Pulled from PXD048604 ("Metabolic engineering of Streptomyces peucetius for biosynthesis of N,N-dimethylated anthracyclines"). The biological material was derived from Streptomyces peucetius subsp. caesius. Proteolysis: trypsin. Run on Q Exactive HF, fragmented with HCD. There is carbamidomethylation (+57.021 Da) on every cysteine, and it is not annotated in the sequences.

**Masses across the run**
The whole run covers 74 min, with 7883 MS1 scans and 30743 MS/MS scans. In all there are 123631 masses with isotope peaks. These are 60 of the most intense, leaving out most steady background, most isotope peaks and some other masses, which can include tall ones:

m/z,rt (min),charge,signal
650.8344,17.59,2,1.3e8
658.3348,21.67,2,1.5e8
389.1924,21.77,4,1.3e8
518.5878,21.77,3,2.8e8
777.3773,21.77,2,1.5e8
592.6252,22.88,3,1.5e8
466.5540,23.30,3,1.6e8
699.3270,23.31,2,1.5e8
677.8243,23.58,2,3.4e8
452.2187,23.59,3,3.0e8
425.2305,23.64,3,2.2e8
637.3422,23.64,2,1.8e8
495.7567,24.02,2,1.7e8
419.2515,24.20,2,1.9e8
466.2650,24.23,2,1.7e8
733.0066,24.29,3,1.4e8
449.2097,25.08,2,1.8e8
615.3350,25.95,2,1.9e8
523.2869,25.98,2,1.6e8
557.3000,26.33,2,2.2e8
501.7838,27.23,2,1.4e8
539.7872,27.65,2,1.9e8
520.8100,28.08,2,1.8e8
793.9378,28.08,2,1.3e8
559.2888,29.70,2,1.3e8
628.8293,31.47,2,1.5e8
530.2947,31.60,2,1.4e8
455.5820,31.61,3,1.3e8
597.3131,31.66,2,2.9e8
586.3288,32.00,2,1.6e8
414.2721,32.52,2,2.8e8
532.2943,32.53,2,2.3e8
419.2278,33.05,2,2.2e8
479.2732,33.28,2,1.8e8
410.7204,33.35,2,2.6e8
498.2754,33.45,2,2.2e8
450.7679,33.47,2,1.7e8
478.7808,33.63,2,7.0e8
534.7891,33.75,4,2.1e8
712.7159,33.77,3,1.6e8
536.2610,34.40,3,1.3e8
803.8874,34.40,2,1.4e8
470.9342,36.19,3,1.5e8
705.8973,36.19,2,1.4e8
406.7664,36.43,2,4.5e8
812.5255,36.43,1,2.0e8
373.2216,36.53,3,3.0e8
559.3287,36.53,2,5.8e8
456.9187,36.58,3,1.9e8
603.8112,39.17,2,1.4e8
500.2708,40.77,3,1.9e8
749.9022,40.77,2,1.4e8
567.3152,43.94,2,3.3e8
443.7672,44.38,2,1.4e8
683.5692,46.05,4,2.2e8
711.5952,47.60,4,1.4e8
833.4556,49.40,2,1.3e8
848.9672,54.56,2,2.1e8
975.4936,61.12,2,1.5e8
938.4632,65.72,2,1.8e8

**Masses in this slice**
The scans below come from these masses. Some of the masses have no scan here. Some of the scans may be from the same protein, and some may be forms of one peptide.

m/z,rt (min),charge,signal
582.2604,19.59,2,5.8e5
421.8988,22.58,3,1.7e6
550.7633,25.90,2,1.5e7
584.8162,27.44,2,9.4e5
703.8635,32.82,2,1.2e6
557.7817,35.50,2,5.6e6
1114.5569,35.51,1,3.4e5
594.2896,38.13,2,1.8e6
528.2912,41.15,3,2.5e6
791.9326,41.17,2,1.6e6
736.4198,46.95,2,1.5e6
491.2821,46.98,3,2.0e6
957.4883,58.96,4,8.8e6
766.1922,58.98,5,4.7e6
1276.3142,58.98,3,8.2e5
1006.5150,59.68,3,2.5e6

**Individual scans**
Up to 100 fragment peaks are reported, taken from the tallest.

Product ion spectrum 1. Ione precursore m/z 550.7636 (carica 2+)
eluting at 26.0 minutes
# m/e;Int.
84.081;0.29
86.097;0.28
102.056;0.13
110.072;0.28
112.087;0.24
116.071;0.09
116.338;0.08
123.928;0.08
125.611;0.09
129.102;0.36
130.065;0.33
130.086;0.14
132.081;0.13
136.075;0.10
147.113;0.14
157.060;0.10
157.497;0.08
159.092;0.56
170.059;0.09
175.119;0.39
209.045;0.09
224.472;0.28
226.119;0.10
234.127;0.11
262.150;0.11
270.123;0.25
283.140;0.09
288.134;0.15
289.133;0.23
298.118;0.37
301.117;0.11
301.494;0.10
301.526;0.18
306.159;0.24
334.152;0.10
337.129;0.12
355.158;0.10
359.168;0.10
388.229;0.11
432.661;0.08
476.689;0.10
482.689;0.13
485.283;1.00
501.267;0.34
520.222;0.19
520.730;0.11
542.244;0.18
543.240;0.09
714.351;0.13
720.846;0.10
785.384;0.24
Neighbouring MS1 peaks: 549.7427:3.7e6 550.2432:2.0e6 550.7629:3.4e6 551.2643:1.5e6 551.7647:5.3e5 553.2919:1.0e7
Top hit: EWANDPAAAR [likely, 75%] / other [unlikely, 25%]
From: D-alanine--D-alanine ligase (ddl, A0ABY6ICB1), if the peptide is right
Peak identities:
| m/z | ion |
|---|---|
| 102.056 | a1 |
| 112.087 | R-NH3 immonium |
| 159.092 | W immonium |
| 175.119 | y1 |
| 288.134 | a2 |
| 298.118 | b2-H2O |
| 355.158 | int(DPAA) |
| 359.168 | a3 |
| 388.229 | y4 |
| 485.283 | y5 |
| 542.244 | prec-NH3++ |
| 714.351 | y7 |
| 785.384 | y8 |

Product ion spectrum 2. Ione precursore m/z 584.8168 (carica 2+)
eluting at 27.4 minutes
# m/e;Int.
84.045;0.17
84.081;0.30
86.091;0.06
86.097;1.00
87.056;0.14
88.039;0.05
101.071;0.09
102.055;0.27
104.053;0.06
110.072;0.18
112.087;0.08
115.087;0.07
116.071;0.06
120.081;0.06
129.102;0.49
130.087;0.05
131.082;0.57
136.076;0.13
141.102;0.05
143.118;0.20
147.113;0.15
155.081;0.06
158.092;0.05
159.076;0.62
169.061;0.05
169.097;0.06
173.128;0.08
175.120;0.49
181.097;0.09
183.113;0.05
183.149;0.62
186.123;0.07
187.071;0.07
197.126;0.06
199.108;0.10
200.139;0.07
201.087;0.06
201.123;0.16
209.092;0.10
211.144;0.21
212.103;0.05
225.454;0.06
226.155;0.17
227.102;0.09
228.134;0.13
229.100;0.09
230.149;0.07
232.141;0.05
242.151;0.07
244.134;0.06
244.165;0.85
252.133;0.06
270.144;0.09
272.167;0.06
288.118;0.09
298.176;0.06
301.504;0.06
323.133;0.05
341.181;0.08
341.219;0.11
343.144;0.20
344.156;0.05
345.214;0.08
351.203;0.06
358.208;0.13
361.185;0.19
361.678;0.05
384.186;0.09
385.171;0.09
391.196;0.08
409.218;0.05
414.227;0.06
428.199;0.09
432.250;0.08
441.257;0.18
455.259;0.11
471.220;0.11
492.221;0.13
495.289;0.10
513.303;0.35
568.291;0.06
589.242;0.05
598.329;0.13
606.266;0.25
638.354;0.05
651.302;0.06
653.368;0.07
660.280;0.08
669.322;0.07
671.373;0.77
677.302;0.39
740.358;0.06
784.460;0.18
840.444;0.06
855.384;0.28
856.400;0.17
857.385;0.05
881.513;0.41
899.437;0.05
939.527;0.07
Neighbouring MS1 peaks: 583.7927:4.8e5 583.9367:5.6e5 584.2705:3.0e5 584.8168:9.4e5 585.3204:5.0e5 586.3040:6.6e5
Top hit: SAEPISAPATPK [confident, 99%]
Peak identities:
| m/z | ion |
|---|---|
| 84.045 | E-H2O immonium |
| 84.081 | K-NH3 immonium |
| 86.097 | L/I immonium |
| 102.055 | E immonium |
| 129.102 | y1-H2O |
| 130.087 | y1-NH3 |
| 131.082 | a2 |
| 147.113 | y1 |
| 159.076 | b2 |
| 226.155 | y2-H2O |
| 244.165 | y2 |
| 252.133 | int(PAT-H2O) |
| 270.144 | int(PAT) |
| 288.118 | b3 |
| 298.176 | int(PIS) |
| 341.181 | int(APAT) |
| 345.214 | y3 |
| 385.171 | b4 |
| 432.250 | y9-H2O++ |
| 441.257 | y9++ |
| 495.289 | y5-H2O |
| 513.303 | y5 |
| 653.368 | y7-H2O |
| 671.373 | y7 |
| 784.460 | y8 |
| 881.513 | y9 |

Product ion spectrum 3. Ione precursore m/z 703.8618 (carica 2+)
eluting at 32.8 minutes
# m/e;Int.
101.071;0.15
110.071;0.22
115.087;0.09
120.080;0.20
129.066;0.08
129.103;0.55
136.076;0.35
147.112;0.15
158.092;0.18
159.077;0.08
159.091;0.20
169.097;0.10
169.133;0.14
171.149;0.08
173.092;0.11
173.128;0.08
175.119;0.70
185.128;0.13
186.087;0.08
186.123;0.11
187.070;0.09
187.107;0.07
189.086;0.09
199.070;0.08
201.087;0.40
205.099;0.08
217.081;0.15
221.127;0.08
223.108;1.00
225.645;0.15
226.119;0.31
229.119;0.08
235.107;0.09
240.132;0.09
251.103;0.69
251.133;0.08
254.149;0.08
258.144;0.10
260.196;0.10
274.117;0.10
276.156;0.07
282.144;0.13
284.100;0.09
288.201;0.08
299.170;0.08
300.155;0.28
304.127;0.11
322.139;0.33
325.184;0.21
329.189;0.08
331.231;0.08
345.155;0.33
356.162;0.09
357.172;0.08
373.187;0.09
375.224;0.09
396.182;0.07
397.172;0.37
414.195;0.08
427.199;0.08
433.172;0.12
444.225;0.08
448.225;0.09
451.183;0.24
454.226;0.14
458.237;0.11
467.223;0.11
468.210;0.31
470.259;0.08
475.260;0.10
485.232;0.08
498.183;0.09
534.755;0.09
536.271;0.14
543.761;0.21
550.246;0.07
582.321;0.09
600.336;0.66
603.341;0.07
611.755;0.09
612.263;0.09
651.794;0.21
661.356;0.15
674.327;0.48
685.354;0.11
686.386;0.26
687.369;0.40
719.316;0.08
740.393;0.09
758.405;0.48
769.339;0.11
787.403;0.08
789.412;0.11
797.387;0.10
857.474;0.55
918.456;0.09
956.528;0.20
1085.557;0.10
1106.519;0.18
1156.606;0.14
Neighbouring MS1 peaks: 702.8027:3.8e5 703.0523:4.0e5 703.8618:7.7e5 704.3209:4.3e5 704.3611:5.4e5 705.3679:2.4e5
Top hit: SYAEVVASPQVEK [confident, 99%]
Peak identities:
| m/z | ion |
|---|---|
| 101.071 | Q immonium |
| 129.103 | y1-H2O |
| 136.076 | Y immonium |
| 147.112 | y1 |
| 223.108 | a2 |
| 251.103 | b2 |
| 258.144 | y2-H2O |
| 276.156 | y2 |
| 282.144 | int(AEV-H2O) |
| 300.155 | int(AEV) |
| 304.127 | b3-H2O |
| 322.139 | b3 |
| 325.184 | int(PQV) |
| 375.224 | y3 |
| 433.172 | b4-H2O |
| 451.183 | b4 |
| 470.259 | y9-NH3++ |
| 550.246 | b5 |
| 582.321 | y5-H2O |
| 600.336 | y5 |
| 687.369 | y6 |
| 740.393 | y7-H2O |
| 758.405 | y7 |
| 857.474 | y8 |

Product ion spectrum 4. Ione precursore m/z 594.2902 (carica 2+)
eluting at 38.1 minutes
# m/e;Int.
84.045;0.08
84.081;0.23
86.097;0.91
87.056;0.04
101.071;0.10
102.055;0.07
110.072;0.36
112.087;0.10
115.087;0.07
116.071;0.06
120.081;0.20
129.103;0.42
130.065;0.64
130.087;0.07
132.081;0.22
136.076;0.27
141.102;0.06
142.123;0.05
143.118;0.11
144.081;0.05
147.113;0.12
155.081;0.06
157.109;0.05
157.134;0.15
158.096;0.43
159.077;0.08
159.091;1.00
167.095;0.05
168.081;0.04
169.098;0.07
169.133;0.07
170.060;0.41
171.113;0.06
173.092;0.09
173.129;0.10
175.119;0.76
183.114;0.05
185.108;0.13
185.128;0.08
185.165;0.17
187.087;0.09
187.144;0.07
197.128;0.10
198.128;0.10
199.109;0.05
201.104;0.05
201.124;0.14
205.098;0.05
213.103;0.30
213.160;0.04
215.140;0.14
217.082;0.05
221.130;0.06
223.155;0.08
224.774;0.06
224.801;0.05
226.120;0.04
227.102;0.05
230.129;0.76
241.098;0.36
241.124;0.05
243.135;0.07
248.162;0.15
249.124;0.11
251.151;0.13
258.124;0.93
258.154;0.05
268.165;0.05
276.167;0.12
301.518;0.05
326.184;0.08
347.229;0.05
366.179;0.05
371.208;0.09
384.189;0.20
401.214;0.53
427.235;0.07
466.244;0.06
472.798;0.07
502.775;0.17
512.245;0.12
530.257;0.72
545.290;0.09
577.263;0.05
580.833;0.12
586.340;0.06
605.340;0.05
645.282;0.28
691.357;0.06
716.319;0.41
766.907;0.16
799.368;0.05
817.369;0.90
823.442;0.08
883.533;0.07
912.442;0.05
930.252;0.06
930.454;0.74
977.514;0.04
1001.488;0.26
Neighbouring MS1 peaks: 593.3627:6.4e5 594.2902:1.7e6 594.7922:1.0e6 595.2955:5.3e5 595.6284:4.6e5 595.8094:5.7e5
Top hit: WALTADEPER [confident, 99%]
From: D-alanine--D-alanine ligase (ddl, A0ABY6ICB1)
Peak identities:
| m/z | ion |
|---|---|
| 84.045 | E-H2O immonium |
| 86.097 | L/I immonium |
| 102.055 | E immonium |
| 112.087 | R-NH3 immonium |
| 155.081 | int(TA-H2O) |
| 157.109 | y1-H2O |
| 157.134 | int(AL-CO) |
| 159.091 | W immonium |
| 173.092 | int(TA) |
| 175.119 | y1 |
| 185.128 | int(AL) |
| 187.144 | int(LT-CO) |
| 197.128 | int(LT-H2O) |
| 199.109 | int(EP-CO) |
| 215.140 | int(LT) |
| 227.102 | int(EP) |
| 230.129 | a2 |
| 258.124 | b2 |
| 371.208 | b3 |
| 384.189 | y3-NH3 |
| 401.214 | y3 |
| 512.245 | y4-H2O |
| 530.257 | y4 |
| 645.282 | y5 |
| 716.319 | y6 |
| 817.369 | y7 |
| 912.442 | y8-H2O |
| 930.454 | y8 |
| 1001.488 | y9 |

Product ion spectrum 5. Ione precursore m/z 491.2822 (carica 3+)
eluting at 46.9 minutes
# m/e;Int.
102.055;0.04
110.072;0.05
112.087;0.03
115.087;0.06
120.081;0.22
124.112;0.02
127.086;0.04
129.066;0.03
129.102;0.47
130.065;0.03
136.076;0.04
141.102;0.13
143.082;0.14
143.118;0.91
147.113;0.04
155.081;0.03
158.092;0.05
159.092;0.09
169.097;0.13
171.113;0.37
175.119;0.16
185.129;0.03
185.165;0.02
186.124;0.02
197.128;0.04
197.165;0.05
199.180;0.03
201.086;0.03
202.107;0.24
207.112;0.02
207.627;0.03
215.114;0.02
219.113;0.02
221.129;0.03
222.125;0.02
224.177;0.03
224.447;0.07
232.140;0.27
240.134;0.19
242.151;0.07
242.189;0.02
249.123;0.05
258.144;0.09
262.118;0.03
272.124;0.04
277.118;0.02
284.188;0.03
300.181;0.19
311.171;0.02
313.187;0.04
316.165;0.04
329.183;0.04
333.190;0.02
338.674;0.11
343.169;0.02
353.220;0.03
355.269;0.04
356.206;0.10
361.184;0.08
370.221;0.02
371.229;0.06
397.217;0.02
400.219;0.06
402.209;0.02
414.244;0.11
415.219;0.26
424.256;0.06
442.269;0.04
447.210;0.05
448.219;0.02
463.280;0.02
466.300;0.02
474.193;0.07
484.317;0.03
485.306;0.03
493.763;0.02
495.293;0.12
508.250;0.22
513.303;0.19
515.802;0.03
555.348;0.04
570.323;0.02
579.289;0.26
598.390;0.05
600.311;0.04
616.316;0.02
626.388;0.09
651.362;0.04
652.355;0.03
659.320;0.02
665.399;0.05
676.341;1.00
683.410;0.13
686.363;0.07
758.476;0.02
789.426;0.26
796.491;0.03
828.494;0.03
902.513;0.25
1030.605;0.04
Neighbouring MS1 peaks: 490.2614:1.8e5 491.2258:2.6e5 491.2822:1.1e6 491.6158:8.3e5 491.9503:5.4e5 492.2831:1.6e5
Top hit: AVAAEKLLPAFEGR [confident, 99%]
Peak identities:
| m/z | ion |
|---|---|
| 102.055 | E immonium |
| 112.087 | R-NH3 immonium |
| 115.087 | int(AA-CO) |
| 120.081 | F immonium |
| 141.102 | int(PA-CO) |
| 143.082 | int(AA) |
| 143.118 | a2 |
| 158.092 | y1-NH3 |
| 169.097 | int(PA) |
| 171.113 | b2 |
| 175.119 | y1 |
| 201.086 | int(AE) |
| 215.114 | y2-NH3 |
| 219.113 | int(AF) |
| 232.140 | y2 |
| 240.134 | int(EK-H2O) |
| 242.151 | b3 |
| 249.123 | int(FE-CO) |
| 258.144 | int(EK) |
| 272.124 | int(AAE) |
| 277.118 | int(FE) |
| 311.171 | int(AEK-H2O) |
| 313.187 | b4 |
| 316.165 | int(PAF) |
| 329.183 | int(AEK) |
| 338.674 | y6++ |
| 343.169 | y3-H2O |
| 353.220 | int(EKL-H2O) |
| 355.269 | int(KLL) |
| 361.184 | y3 |
| 371.229 | int(EKL) |
| 400.219 | int(AAEK) |
| 442.269 | int(AEKL) |
| 508.250 | y4 |
| 515.802 | y9++ |
| 570.323 | b6 |
| 579.289 | y5 |
| 651.362 | y12++ |
| 659.320 | y6-NH3 |
| 665.399 | b7-H2O |
| 676.341 | y6 |
| 683.410 | b7 |
| 789.426 | y7 |
| 796.491 | b8 |
| 902.513 | y8 |
| 1030.605 | y9 |

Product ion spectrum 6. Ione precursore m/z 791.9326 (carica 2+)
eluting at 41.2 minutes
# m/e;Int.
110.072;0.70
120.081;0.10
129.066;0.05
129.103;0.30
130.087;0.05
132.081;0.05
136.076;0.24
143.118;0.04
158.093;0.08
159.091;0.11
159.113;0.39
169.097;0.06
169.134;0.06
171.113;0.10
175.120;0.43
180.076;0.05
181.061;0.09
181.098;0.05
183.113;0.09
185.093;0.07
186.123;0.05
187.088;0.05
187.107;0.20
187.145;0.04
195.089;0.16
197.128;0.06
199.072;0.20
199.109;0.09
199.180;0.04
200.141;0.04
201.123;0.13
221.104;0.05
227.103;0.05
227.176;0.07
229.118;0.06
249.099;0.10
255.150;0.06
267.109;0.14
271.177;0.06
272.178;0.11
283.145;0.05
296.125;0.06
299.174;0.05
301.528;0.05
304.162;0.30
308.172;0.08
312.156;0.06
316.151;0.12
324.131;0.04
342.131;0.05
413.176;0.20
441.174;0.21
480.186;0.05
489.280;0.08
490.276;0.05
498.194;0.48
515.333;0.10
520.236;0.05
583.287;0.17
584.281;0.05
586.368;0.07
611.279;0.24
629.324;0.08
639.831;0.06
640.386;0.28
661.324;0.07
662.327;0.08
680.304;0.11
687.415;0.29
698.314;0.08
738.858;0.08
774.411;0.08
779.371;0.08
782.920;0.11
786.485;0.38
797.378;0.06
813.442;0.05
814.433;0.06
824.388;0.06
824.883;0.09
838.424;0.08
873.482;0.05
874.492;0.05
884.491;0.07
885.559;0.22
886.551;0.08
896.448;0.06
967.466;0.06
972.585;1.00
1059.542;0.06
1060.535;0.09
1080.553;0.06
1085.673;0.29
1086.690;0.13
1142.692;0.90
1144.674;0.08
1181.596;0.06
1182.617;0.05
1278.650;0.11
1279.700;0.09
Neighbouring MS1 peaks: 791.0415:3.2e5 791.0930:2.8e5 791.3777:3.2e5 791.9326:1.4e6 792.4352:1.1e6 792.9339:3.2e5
Top hit: SSEHGISVVTAGAVLR [confident, 99%]
From: D-alanine--D-alanine ligase (ddl, A0ABY6ICB1)
Peak identities:
| m/z | ion |
|---|---|
| 110.072 | H immonium |
| 129.066 | int(AG) |
| 143.118 | int(GI-CO) |
| 158.093 | y1-NH3 |
| 159.113 | int(SV-CO) |
| 169.097 | int(SV-H2O) |
| 171.113 | int(GI) |
| 175.120 | y1 |
| 183.113 | int(IS-H2O) |
| 187.107 | int(SV) |
| 195.089 | int(HG) |
| 201.123 | int(IS) |
| 249.099 | int(EH-H2O) |
| 267.109 | int(EH) |
| 271.177 | y2-NH3 |
| 299.174 | int(AGAV) |
| 308.172 | int(HGI) |
| 324.131 | int(EHG) |
| 413.176 | a4 |
| 441.174 | b4 |
| 480.186 | b5-H2O |
| 498.194 | b5 |
| 515.333 | y5 |
| 583.287 | a6 |
| 586.368 | y6 |
| 611.279 | b6 |
| 640.386 | y13++ |
| 680.304 | b7-H2O |
| 687.415 | y7 |
| 698.314 | b7 |
| 779.371 | b8-H2O |
| 782.920 | prec-H2O++ |
| 786.485 | y8 |
| 797.378 | b8 |
| 885.559 | y9 |
| 896.448 | b9 |
| 972.585 | y10 |
| 1085.673 | y11 |
| 1142.692 | y12 |

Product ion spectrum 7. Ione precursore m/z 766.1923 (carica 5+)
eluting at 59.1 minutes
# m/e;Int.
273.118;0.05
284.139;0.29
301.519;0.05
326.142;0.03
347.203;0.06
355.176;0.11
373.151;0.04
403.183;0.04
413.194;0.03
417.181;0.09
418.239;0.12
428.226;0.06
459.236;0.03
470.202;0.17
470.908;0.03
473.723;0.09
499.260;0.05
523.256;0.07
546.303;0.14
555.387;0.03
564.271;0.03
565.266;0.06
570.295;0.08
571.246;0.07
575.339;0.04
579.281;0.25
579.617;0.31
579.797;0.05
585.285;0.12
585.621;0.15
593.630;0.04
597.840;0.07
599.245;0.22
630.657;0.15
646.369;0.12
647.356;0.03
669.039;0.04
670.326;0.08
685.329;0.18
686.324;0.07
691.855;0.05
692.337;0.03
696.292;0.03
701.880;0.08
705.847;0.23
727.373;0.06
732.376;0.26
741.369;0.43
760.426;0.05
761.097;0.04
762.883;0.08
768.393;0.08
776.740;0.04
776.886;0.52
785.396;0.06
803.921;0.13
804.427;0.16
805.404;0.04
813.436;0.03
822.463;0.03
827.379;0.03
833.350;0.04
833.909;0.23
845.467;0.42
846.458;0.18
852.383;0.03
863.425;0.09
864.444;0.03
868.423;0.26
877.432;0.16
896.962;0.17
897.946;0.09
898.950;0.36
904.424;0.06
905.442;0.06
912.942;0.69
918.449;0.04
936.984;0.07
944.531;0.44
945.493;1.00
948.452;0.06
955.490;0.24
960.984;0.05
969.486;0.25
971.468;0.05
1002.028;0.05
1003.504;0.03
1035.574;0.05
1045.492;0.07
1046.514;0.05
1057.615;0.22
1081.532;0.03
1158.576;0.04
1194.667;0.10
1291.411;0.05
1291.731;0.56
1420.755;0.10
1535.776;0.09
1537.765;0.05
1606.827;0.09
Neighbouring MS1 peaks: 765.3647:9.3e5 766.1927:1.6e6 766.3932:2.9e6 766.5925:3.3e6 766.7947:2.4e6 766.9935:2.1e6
Top hit: RAAEAADCAGRPLAAANSALPWADEPHLVLWQAATR [confident, 99%]
Peak identities:
| m/z | ion |
|---|---|
| 273.118 | int(ANS) |
| 284.139 | int(PW) |
| 347.203 | y3 |
| 355.176 | int(PWA) |
| 373.151 | int(WAD) |
| 418.239 | y4 |
| 428.226 | b4 |
| 470.202 | int(PWAD) |
| 470.908 | b14+++ |
| 499.260 | b5 |
| 546.303 | y5 |
| 565.266 | b11++ |
| 570.295 | b6 |
| 585.285 | b18+++ |
| 585.621 | b18+++ M+1 |
| 597.840 | y10++ |
| 599.245 | int(PWADE) |
| 630.657 | y16+++ |
| 646.369 | y11++ |
| 670.326 | b13++ |
| 685.329 | b7 |
| 701.880 | y12-H2O++ |
| 705.847 | b14++ |
| 732.376 | y6 |
| 741.369 | b15++ |
| 768.393 | y13++ |
| 776.886 | b16++ |
| 803.921 | y14++ |
| 804.427 | y14++ M+1 |
| 833.909 | b17++ |
| 845.467 | y7 |
| 868.423 | b18-H2O++ |
| 877.432 | b18++ |
| 896.962 | y15++ |
| 904.424 | b19-NH3++ |
| 912.942 | b19++ |
| 936.984 | y16-NH3++ |
| 944.531 | y8 |
| 945.493 | y16++ |
| 960.984 | b20-NH3++ |
| 969.486 | b20++ |
| 1002.028 | y17++ |
| 1057.615 | y9 |
| 1194.667 | y10 |
| 1291.731 | y11 |
| 1420.755 | y12 |
| 1535.776 | y13 |
| 1606.827 | y14 |

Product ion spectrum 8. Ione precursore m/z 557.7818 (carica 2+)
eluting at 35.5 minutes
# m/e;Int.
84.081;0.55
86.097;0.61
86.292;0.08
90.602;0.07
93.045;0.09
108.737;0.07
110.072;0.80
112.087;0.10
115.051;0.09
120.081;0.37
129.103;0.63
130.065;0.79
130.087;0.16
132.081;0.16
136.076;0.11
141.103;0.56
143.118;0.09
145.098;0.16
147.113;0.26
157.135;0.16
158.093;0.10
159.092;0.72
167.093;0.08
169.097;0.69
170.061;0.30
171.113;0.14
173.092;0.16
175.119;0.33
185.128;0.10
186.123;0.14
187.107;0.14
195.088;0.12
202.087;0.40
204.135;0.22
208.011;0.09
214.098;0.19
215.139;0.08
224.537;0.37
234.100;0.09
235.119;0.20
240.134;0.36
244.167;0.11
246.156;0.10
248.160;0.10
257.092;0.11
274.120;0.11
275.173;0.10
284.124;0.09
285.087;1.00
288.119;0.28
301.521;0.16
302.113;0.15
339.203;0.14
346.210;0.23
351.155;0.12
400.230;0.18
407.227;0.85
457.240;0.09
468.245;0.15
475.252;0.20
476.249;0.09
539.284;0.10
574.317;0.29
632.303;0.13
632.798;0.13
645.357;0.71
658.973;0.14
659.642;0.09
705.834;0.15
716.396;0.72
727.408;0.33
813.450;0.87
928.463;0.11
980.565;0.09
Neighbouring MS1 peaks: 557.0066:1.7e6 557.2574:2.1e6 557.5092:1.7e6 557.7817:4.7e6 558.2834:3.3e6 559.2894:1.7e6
Top hit: WDPAAVEAAGK [confident, 99%]
Peak identities:
| m/z | ion |
|---|---|
| 84.081 | K-NH3 immonium |
| 129.103 | y1-H2O |
| 130.087 | y1-NH3 |
| 147.113 | y1 |
| 159.092 | W immonium |
| 186.123 | y2-H2O |
| 187.107 | y2-NH3 |
| 204.135 | y2 |
| 240.134 | int(PAA) |
| 274.120 | a2 |
| 275.173 | y3 |
| 284.124 | int(DPA) |
| 302.113 | b2 |
| 339.203 | int(PAAV) |
| 346.210 | y4 |
| 407.227 | y9++ |
| 457.240 | y5-H2O |
| 468.245 | int(PAAVE) |
| 475.252 | y5 |
| 539.284 | int(PAAVEA) |
| 574.317 | y6 |
| 645.357 | y7 |
| 716.396 | y8 |
| 813.450 | y9 |
| 928.463 | y10 |

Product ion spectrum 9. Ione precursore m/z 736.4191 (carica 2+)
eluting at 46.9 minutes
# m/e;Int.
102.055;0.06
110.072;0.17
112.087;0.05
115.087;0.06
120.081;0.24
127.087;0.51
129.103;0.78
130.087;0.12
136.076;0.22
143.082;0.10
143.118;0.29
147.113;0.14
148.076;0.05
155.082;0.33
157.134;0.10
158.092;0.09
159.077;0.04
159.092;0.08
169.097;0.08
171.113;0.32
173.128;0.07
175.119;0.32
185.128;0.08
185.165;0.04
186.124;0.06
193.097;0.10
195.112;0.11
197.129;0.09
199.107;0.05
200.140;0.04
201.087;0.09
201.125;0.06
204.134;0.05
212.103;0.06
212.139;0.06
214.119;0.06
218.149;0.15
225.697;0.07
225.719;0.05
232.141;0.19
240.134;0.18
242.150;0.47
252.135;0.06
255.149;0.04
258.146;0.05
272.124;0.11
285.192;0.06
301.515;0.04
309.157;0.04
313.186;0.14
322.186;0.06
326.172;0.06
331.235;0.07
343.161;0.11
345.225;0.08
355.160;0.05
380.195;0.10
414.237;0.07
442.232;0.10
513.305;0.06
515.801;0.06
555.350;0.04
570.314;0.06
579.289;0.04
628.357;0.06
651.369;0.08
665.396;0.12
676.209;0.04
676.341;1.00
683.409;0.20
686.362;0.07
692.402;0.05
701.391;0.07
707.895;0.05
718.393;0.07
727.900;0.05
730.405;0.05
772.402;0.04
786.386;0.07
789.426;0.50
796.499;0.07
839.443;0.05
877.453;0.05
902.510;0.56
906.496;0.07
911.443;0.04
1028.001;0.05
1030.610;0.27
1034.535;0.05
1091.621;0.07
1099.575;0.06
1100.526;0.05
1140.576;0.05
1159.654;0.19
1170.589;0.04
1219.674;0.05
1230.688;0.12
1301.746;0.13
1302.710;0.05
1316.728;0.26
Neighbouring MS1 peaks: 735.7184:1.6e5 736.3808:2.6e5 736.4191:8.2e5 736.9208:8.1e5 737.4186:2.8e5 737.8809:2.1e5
The same neutral mass as scan 5, at another charge and at about the same time. Shared peaks include scan 5's y2, y5, y6, y7, y8, y9, y9++ and y12++.
Top hit: AVAAEKLLPAFEGR [confident, 99%]
Peak identities:
| m/z | ion |
|---|---|
| 102.055 | E immonium |
| 112.087 | R-NH3 immonium |
| 115.087 | int(AA-CO) |
| 120.081 | F immonium |
| 143.082 | int(AA) |
| 143.118 | a2 |
| 158.092 | y1-NH3 |
| 169.097 | int(PA) |
| 171.113 | b2 |
| 175.119 | y1 |
| 201.087 | int(AE) |
| 232.141 | y2 |
| 240.134 | int(EK-H2O) |
| 242.150 | b3 |
| 258.146 | int(EK) |
| 272.124 | int(AAE) |
| 285.192 | a4 |
| 313.186 | b4 |
| 414.237 | a5 |
| 442.232 | b5 |
| 515.801 | y9++ |
| 579.289 | y5 |
| 651.369 | y12++ |
| 665.396 | b7-H2O |
| 676.341 | y6 |
| 683.409 | b7 |
| 727.900 | prec-NH3++ |
| 772.402 | y7-NH3 |
| 789.426 | y7 |
| 796.499 | b8 |
| 902.510 | y8 |
| 1030.610 | y9 |
| 1159.654 | y10 |
| 1230.688 | y11 |

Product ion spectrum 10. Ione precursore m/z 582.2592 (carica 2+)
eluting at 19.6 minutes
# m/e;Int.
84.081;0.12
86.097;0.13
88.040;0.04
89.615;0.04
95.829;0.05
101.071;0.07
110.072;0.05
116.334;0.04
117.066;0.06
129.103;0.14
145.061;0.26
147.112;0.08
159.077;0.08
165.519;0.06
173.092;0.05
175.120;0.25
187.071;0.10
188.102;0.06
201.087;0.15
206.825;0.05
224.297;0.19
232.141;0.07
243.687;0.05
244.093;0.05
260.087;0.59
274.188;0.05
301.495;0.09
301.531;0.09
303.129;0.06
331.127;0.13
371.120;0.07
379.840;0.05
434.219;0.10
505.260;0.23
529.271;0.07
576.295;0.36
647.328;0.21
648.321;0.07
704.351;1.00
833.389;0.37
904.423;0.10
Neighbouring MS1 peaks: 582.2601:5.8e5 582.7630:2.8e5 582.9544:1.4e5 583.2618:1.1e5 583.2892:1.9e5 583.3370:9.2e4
Top hit: SGDAEGAAACVR [confident, 99%]
Peak identities:
| m/z | ion |
|---|---|
| 88.040 | D immonium |
| 117.066 | a2 |
| 145.061 | b2 |
| 159.077 | int(DA-CO) |
| 173.092 | int(AE-CO) |
| 175.120 | y1 |
| 187.071 | int(DA) |
| 201.087 | int(AE) |
| 244.093 | int(GDA) |
| 260.087 | b3 |
| 274.188 | y2 |
| 303.129 | a4 |
| 331.127 | b4 |
| 434.219 | y3 |
| 505.260 | y4 |
| 576.295 | y5 |
| 647.328 | y6 |
| 704.351 | y7 |
| 833.389 | y8 |
| 904.423 | y9 |

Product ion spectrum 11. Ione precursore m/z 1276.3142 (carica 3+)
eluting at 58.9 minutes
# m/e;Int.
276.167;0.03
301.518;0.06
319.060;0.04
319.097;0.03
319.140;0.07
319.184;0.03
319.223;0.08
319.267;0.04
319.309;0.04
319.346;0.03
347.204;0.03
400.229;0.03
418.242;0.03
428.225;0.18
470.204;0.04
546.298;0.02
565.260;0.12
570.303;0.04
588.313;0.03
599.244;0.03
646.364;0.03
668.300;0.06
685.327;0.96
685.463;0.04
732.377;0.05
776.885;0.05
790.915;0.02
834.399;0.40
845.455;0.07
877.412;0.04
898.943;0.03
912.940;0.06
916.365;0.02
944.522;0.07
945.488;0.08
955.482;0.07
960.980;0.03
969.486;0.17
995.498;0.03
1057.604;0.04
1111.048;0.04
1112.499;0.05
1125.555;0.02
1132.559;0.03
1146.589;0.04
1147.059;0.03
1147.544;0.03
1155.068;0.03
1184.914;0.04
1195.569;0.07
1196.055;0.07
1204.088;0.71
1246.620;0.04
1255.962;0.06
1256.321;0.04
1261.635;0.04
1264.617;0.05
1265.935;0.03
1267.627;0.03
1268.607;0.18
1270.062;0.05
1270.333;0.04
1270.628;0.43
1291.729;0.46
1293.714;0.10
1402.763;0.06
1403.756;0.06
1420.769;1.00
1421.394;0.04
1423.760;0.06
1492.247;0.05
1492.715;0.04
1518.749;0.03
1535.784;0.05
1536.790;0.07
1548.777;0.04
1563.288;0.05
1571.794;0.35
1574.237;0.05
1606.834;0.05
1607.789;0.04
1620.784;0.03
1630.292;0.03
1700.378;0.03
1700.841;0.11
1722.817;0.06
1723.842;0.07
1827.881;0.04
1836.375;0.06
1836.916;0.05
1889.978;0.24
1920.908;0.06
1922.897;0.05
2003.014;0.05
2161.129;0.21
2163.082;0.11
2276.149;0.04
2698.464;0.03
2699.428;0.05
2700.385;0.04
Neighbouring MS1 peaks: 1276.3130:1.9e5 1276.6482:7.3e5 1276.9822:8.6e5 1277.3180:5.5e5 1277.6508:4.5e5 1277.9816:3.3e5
Same neutral mass as scan 7, in a different charge state and at about the same time. Recurring here: scan 7's y8, y9, y11, y11++, y12, y13, y14 and y16++.
Top hit: RAAEAADCAGRPLAAANSALPWADEPHLVLWQAATR [confident, 99%]
Peak identities:
| m/z | ion |
|---|---|
| 276.167 | y2 |
| 347.204 | y3 |
| 400.229 | y4-H2O |
| 418.242 | y4 |
| 428.225 | b4 |
| 470.204 | int(PWAD) |
| 546.298 | y5 |
| 565.260 | b11++ |
| 570.303 | b6 |
| 599.244 | int(PWADE) |
| 646.364 | y11++ |
| 668.300 | b7-NH3 |
| 685.327 | b7 |
| 732.377 | y6 |
| 776.885 | b16++ |
| 845.455 | y7 |
| 877.412 | b18++ |
| 912.940 | b19++ |
| 944.522 | y8 |
| 945.488 | y16++ |
| 960.980 | b20-NH3++ |
| 969.486 | b20++ |
| 1057.604 | y9 |
| 1111.048 | b22++ |
| 1112.499 | b11-NH3 |
| 1146.589 | b23++ |
| 1195.569 | b24-NH3++ |
| 1204.088 | b24++ |
| 1268.607 | b25++ |
| 1270.333 | prec-H2O+++ |
| 1270.628 | prec-NH3+++ |
| 1291.729 | y11 |
| 1402.763 | y12-H2O |
| 1403.756 | y12-NH3 |
| 1420.769 | y12 |
| 1518.749 | y13-NH3 |
| 1535.784 | y13 |
| 1536.790 | y13 M+1 |
| 1563.288 | y29-NH3++ |
| 1571.794 | y29++ |
| 1606.834 | y14 |
| 1620.784 | y30-NH3++ |
| 1700.378 | y32++ |
| 1889.978 | y16 |
| 1920.908 | b20-NH3 |
| 2003.014 | y17 |
| 2161.129 | y19 |

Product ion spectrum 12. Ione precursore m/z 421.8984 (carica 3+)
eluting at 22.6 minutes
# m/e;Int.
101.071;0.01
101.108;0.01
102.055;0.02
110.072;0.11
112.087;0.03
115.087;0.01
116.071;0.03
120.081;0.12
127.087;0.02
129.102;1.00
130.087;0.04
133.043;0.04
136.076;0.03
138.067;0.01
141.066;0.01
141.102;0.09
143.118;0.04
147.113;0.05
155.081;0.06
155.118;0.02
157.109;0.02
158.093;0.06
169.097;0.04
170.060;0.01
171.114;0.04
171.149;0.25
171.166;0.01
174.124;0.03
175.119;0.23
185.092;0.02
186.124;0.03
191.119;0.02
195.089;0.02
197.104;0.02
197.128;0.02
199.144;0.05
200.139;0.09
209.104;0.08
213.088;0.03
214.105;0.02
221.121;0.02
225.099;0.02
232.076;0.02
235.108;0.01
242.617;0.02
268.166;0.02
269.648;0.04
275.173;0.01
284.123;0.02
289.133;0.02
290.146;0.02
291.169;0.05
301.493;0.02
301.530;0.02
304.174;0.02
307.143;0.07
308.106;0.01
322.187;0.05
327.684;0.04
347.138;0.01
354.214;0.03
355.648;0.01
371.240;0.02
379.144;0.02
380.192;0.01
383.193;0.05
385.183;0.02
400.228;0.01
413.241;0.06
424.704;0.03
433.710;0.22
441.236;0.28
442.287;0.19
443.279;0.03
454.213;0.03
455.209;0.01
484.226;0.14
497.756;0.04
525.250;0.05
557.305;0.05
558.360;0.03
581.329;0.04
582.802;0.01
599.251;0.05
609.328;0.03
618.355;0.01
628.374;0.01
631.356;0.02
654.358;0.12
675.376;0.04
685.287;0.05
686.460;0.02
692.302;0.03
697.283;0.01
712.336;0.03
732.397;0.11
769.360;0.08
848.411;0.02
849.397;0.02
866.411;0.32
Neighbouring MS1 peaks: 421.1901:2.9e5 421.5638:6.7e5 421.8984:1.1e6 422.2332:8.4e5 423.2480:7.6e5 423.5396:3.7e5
Top hit: VVAKPGLDGHDR [confident, 99%]
From: Cobalamin B12-binding domain-containing protein (OGH68_22315, A0ABY6IA90)
Peak identities:
| m/z | ion |
|---|---|
| 101.108 | K immonium |
| 110.072 | H immonium |
| 112.087 | R-NH3 immonium |
| 157.109 | y1-H2O |
| 158.093 | y1-NH3 |
| 171.149 | a2 |
| 175.119 | y1 |
| 199.144 | b2 |
| 214.105 | y3++ |
| 242.617 | y4++ |
| 268.166 | b6-NH3++ |
| 290.146 | y2 |
| 354.214 | int(AKPG) |
| 383.193 | int(PGLD) |
| 385.183 | y7++ |
| 424.704 | y8-H2O++ |
| 433.710 | y8++ |
| 484.226 | y4 |
| 497.756 | y9++ |
| 599.251 | y5 |
| 712.336 | y6 |
| 769.360 | y7 |
| 866.411 | y8 |

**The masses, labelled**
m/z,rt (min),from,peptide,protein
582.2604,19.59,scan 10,SGDAEGAAACVR,-
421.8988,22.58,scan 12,VVAKPGLDGHDR,Cobalamin B12-binding domain-containing protein (A0ABY6IA90)
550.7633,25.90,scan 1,EWANDPAAAR (uncertain),"ddl, if the peptide is right"
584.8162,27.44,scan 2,SAEPISAPATPK,-
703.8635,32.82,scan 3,SYAEVVASPQVEK,-
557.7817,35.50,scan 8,WDPAAVEAAGK,-
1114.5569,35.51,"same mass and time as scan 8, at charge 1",WDPAAVEAAGK,-
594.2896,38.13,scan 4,WALTADEPER,ddl
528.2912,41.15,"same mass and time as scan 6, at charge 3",SSEHGISVVTAGAVLR,ddl
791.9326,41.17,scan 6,SSEHGISVVTAGAVLR,ddl
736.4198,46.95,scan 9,AVAAEKLLPAFEGR,-
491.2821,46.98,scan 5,AVAAEKLLPAFEGR,-
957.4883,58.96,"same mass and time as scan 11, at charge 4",RAAEAADCAGRPLAAANSALPWADEPHLVLWQAATR,-
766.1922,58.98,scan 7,RAAEAADCAGRPLAAANSALPWADEPHLVLWQAATR,-
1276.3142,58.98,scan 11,RAAEAADCAGRPLAAANSALPWADEPHLVLWQAATR,-
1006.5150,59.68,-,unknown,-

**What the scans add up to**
- Scans 4 and 6: 2 peptides of D-alanine--D-alanine ligase (ddl, A0ABY6ICB1). These scans cover residues 27-42 and 62-71 of its 385 residues. Scan 1 may belong here too.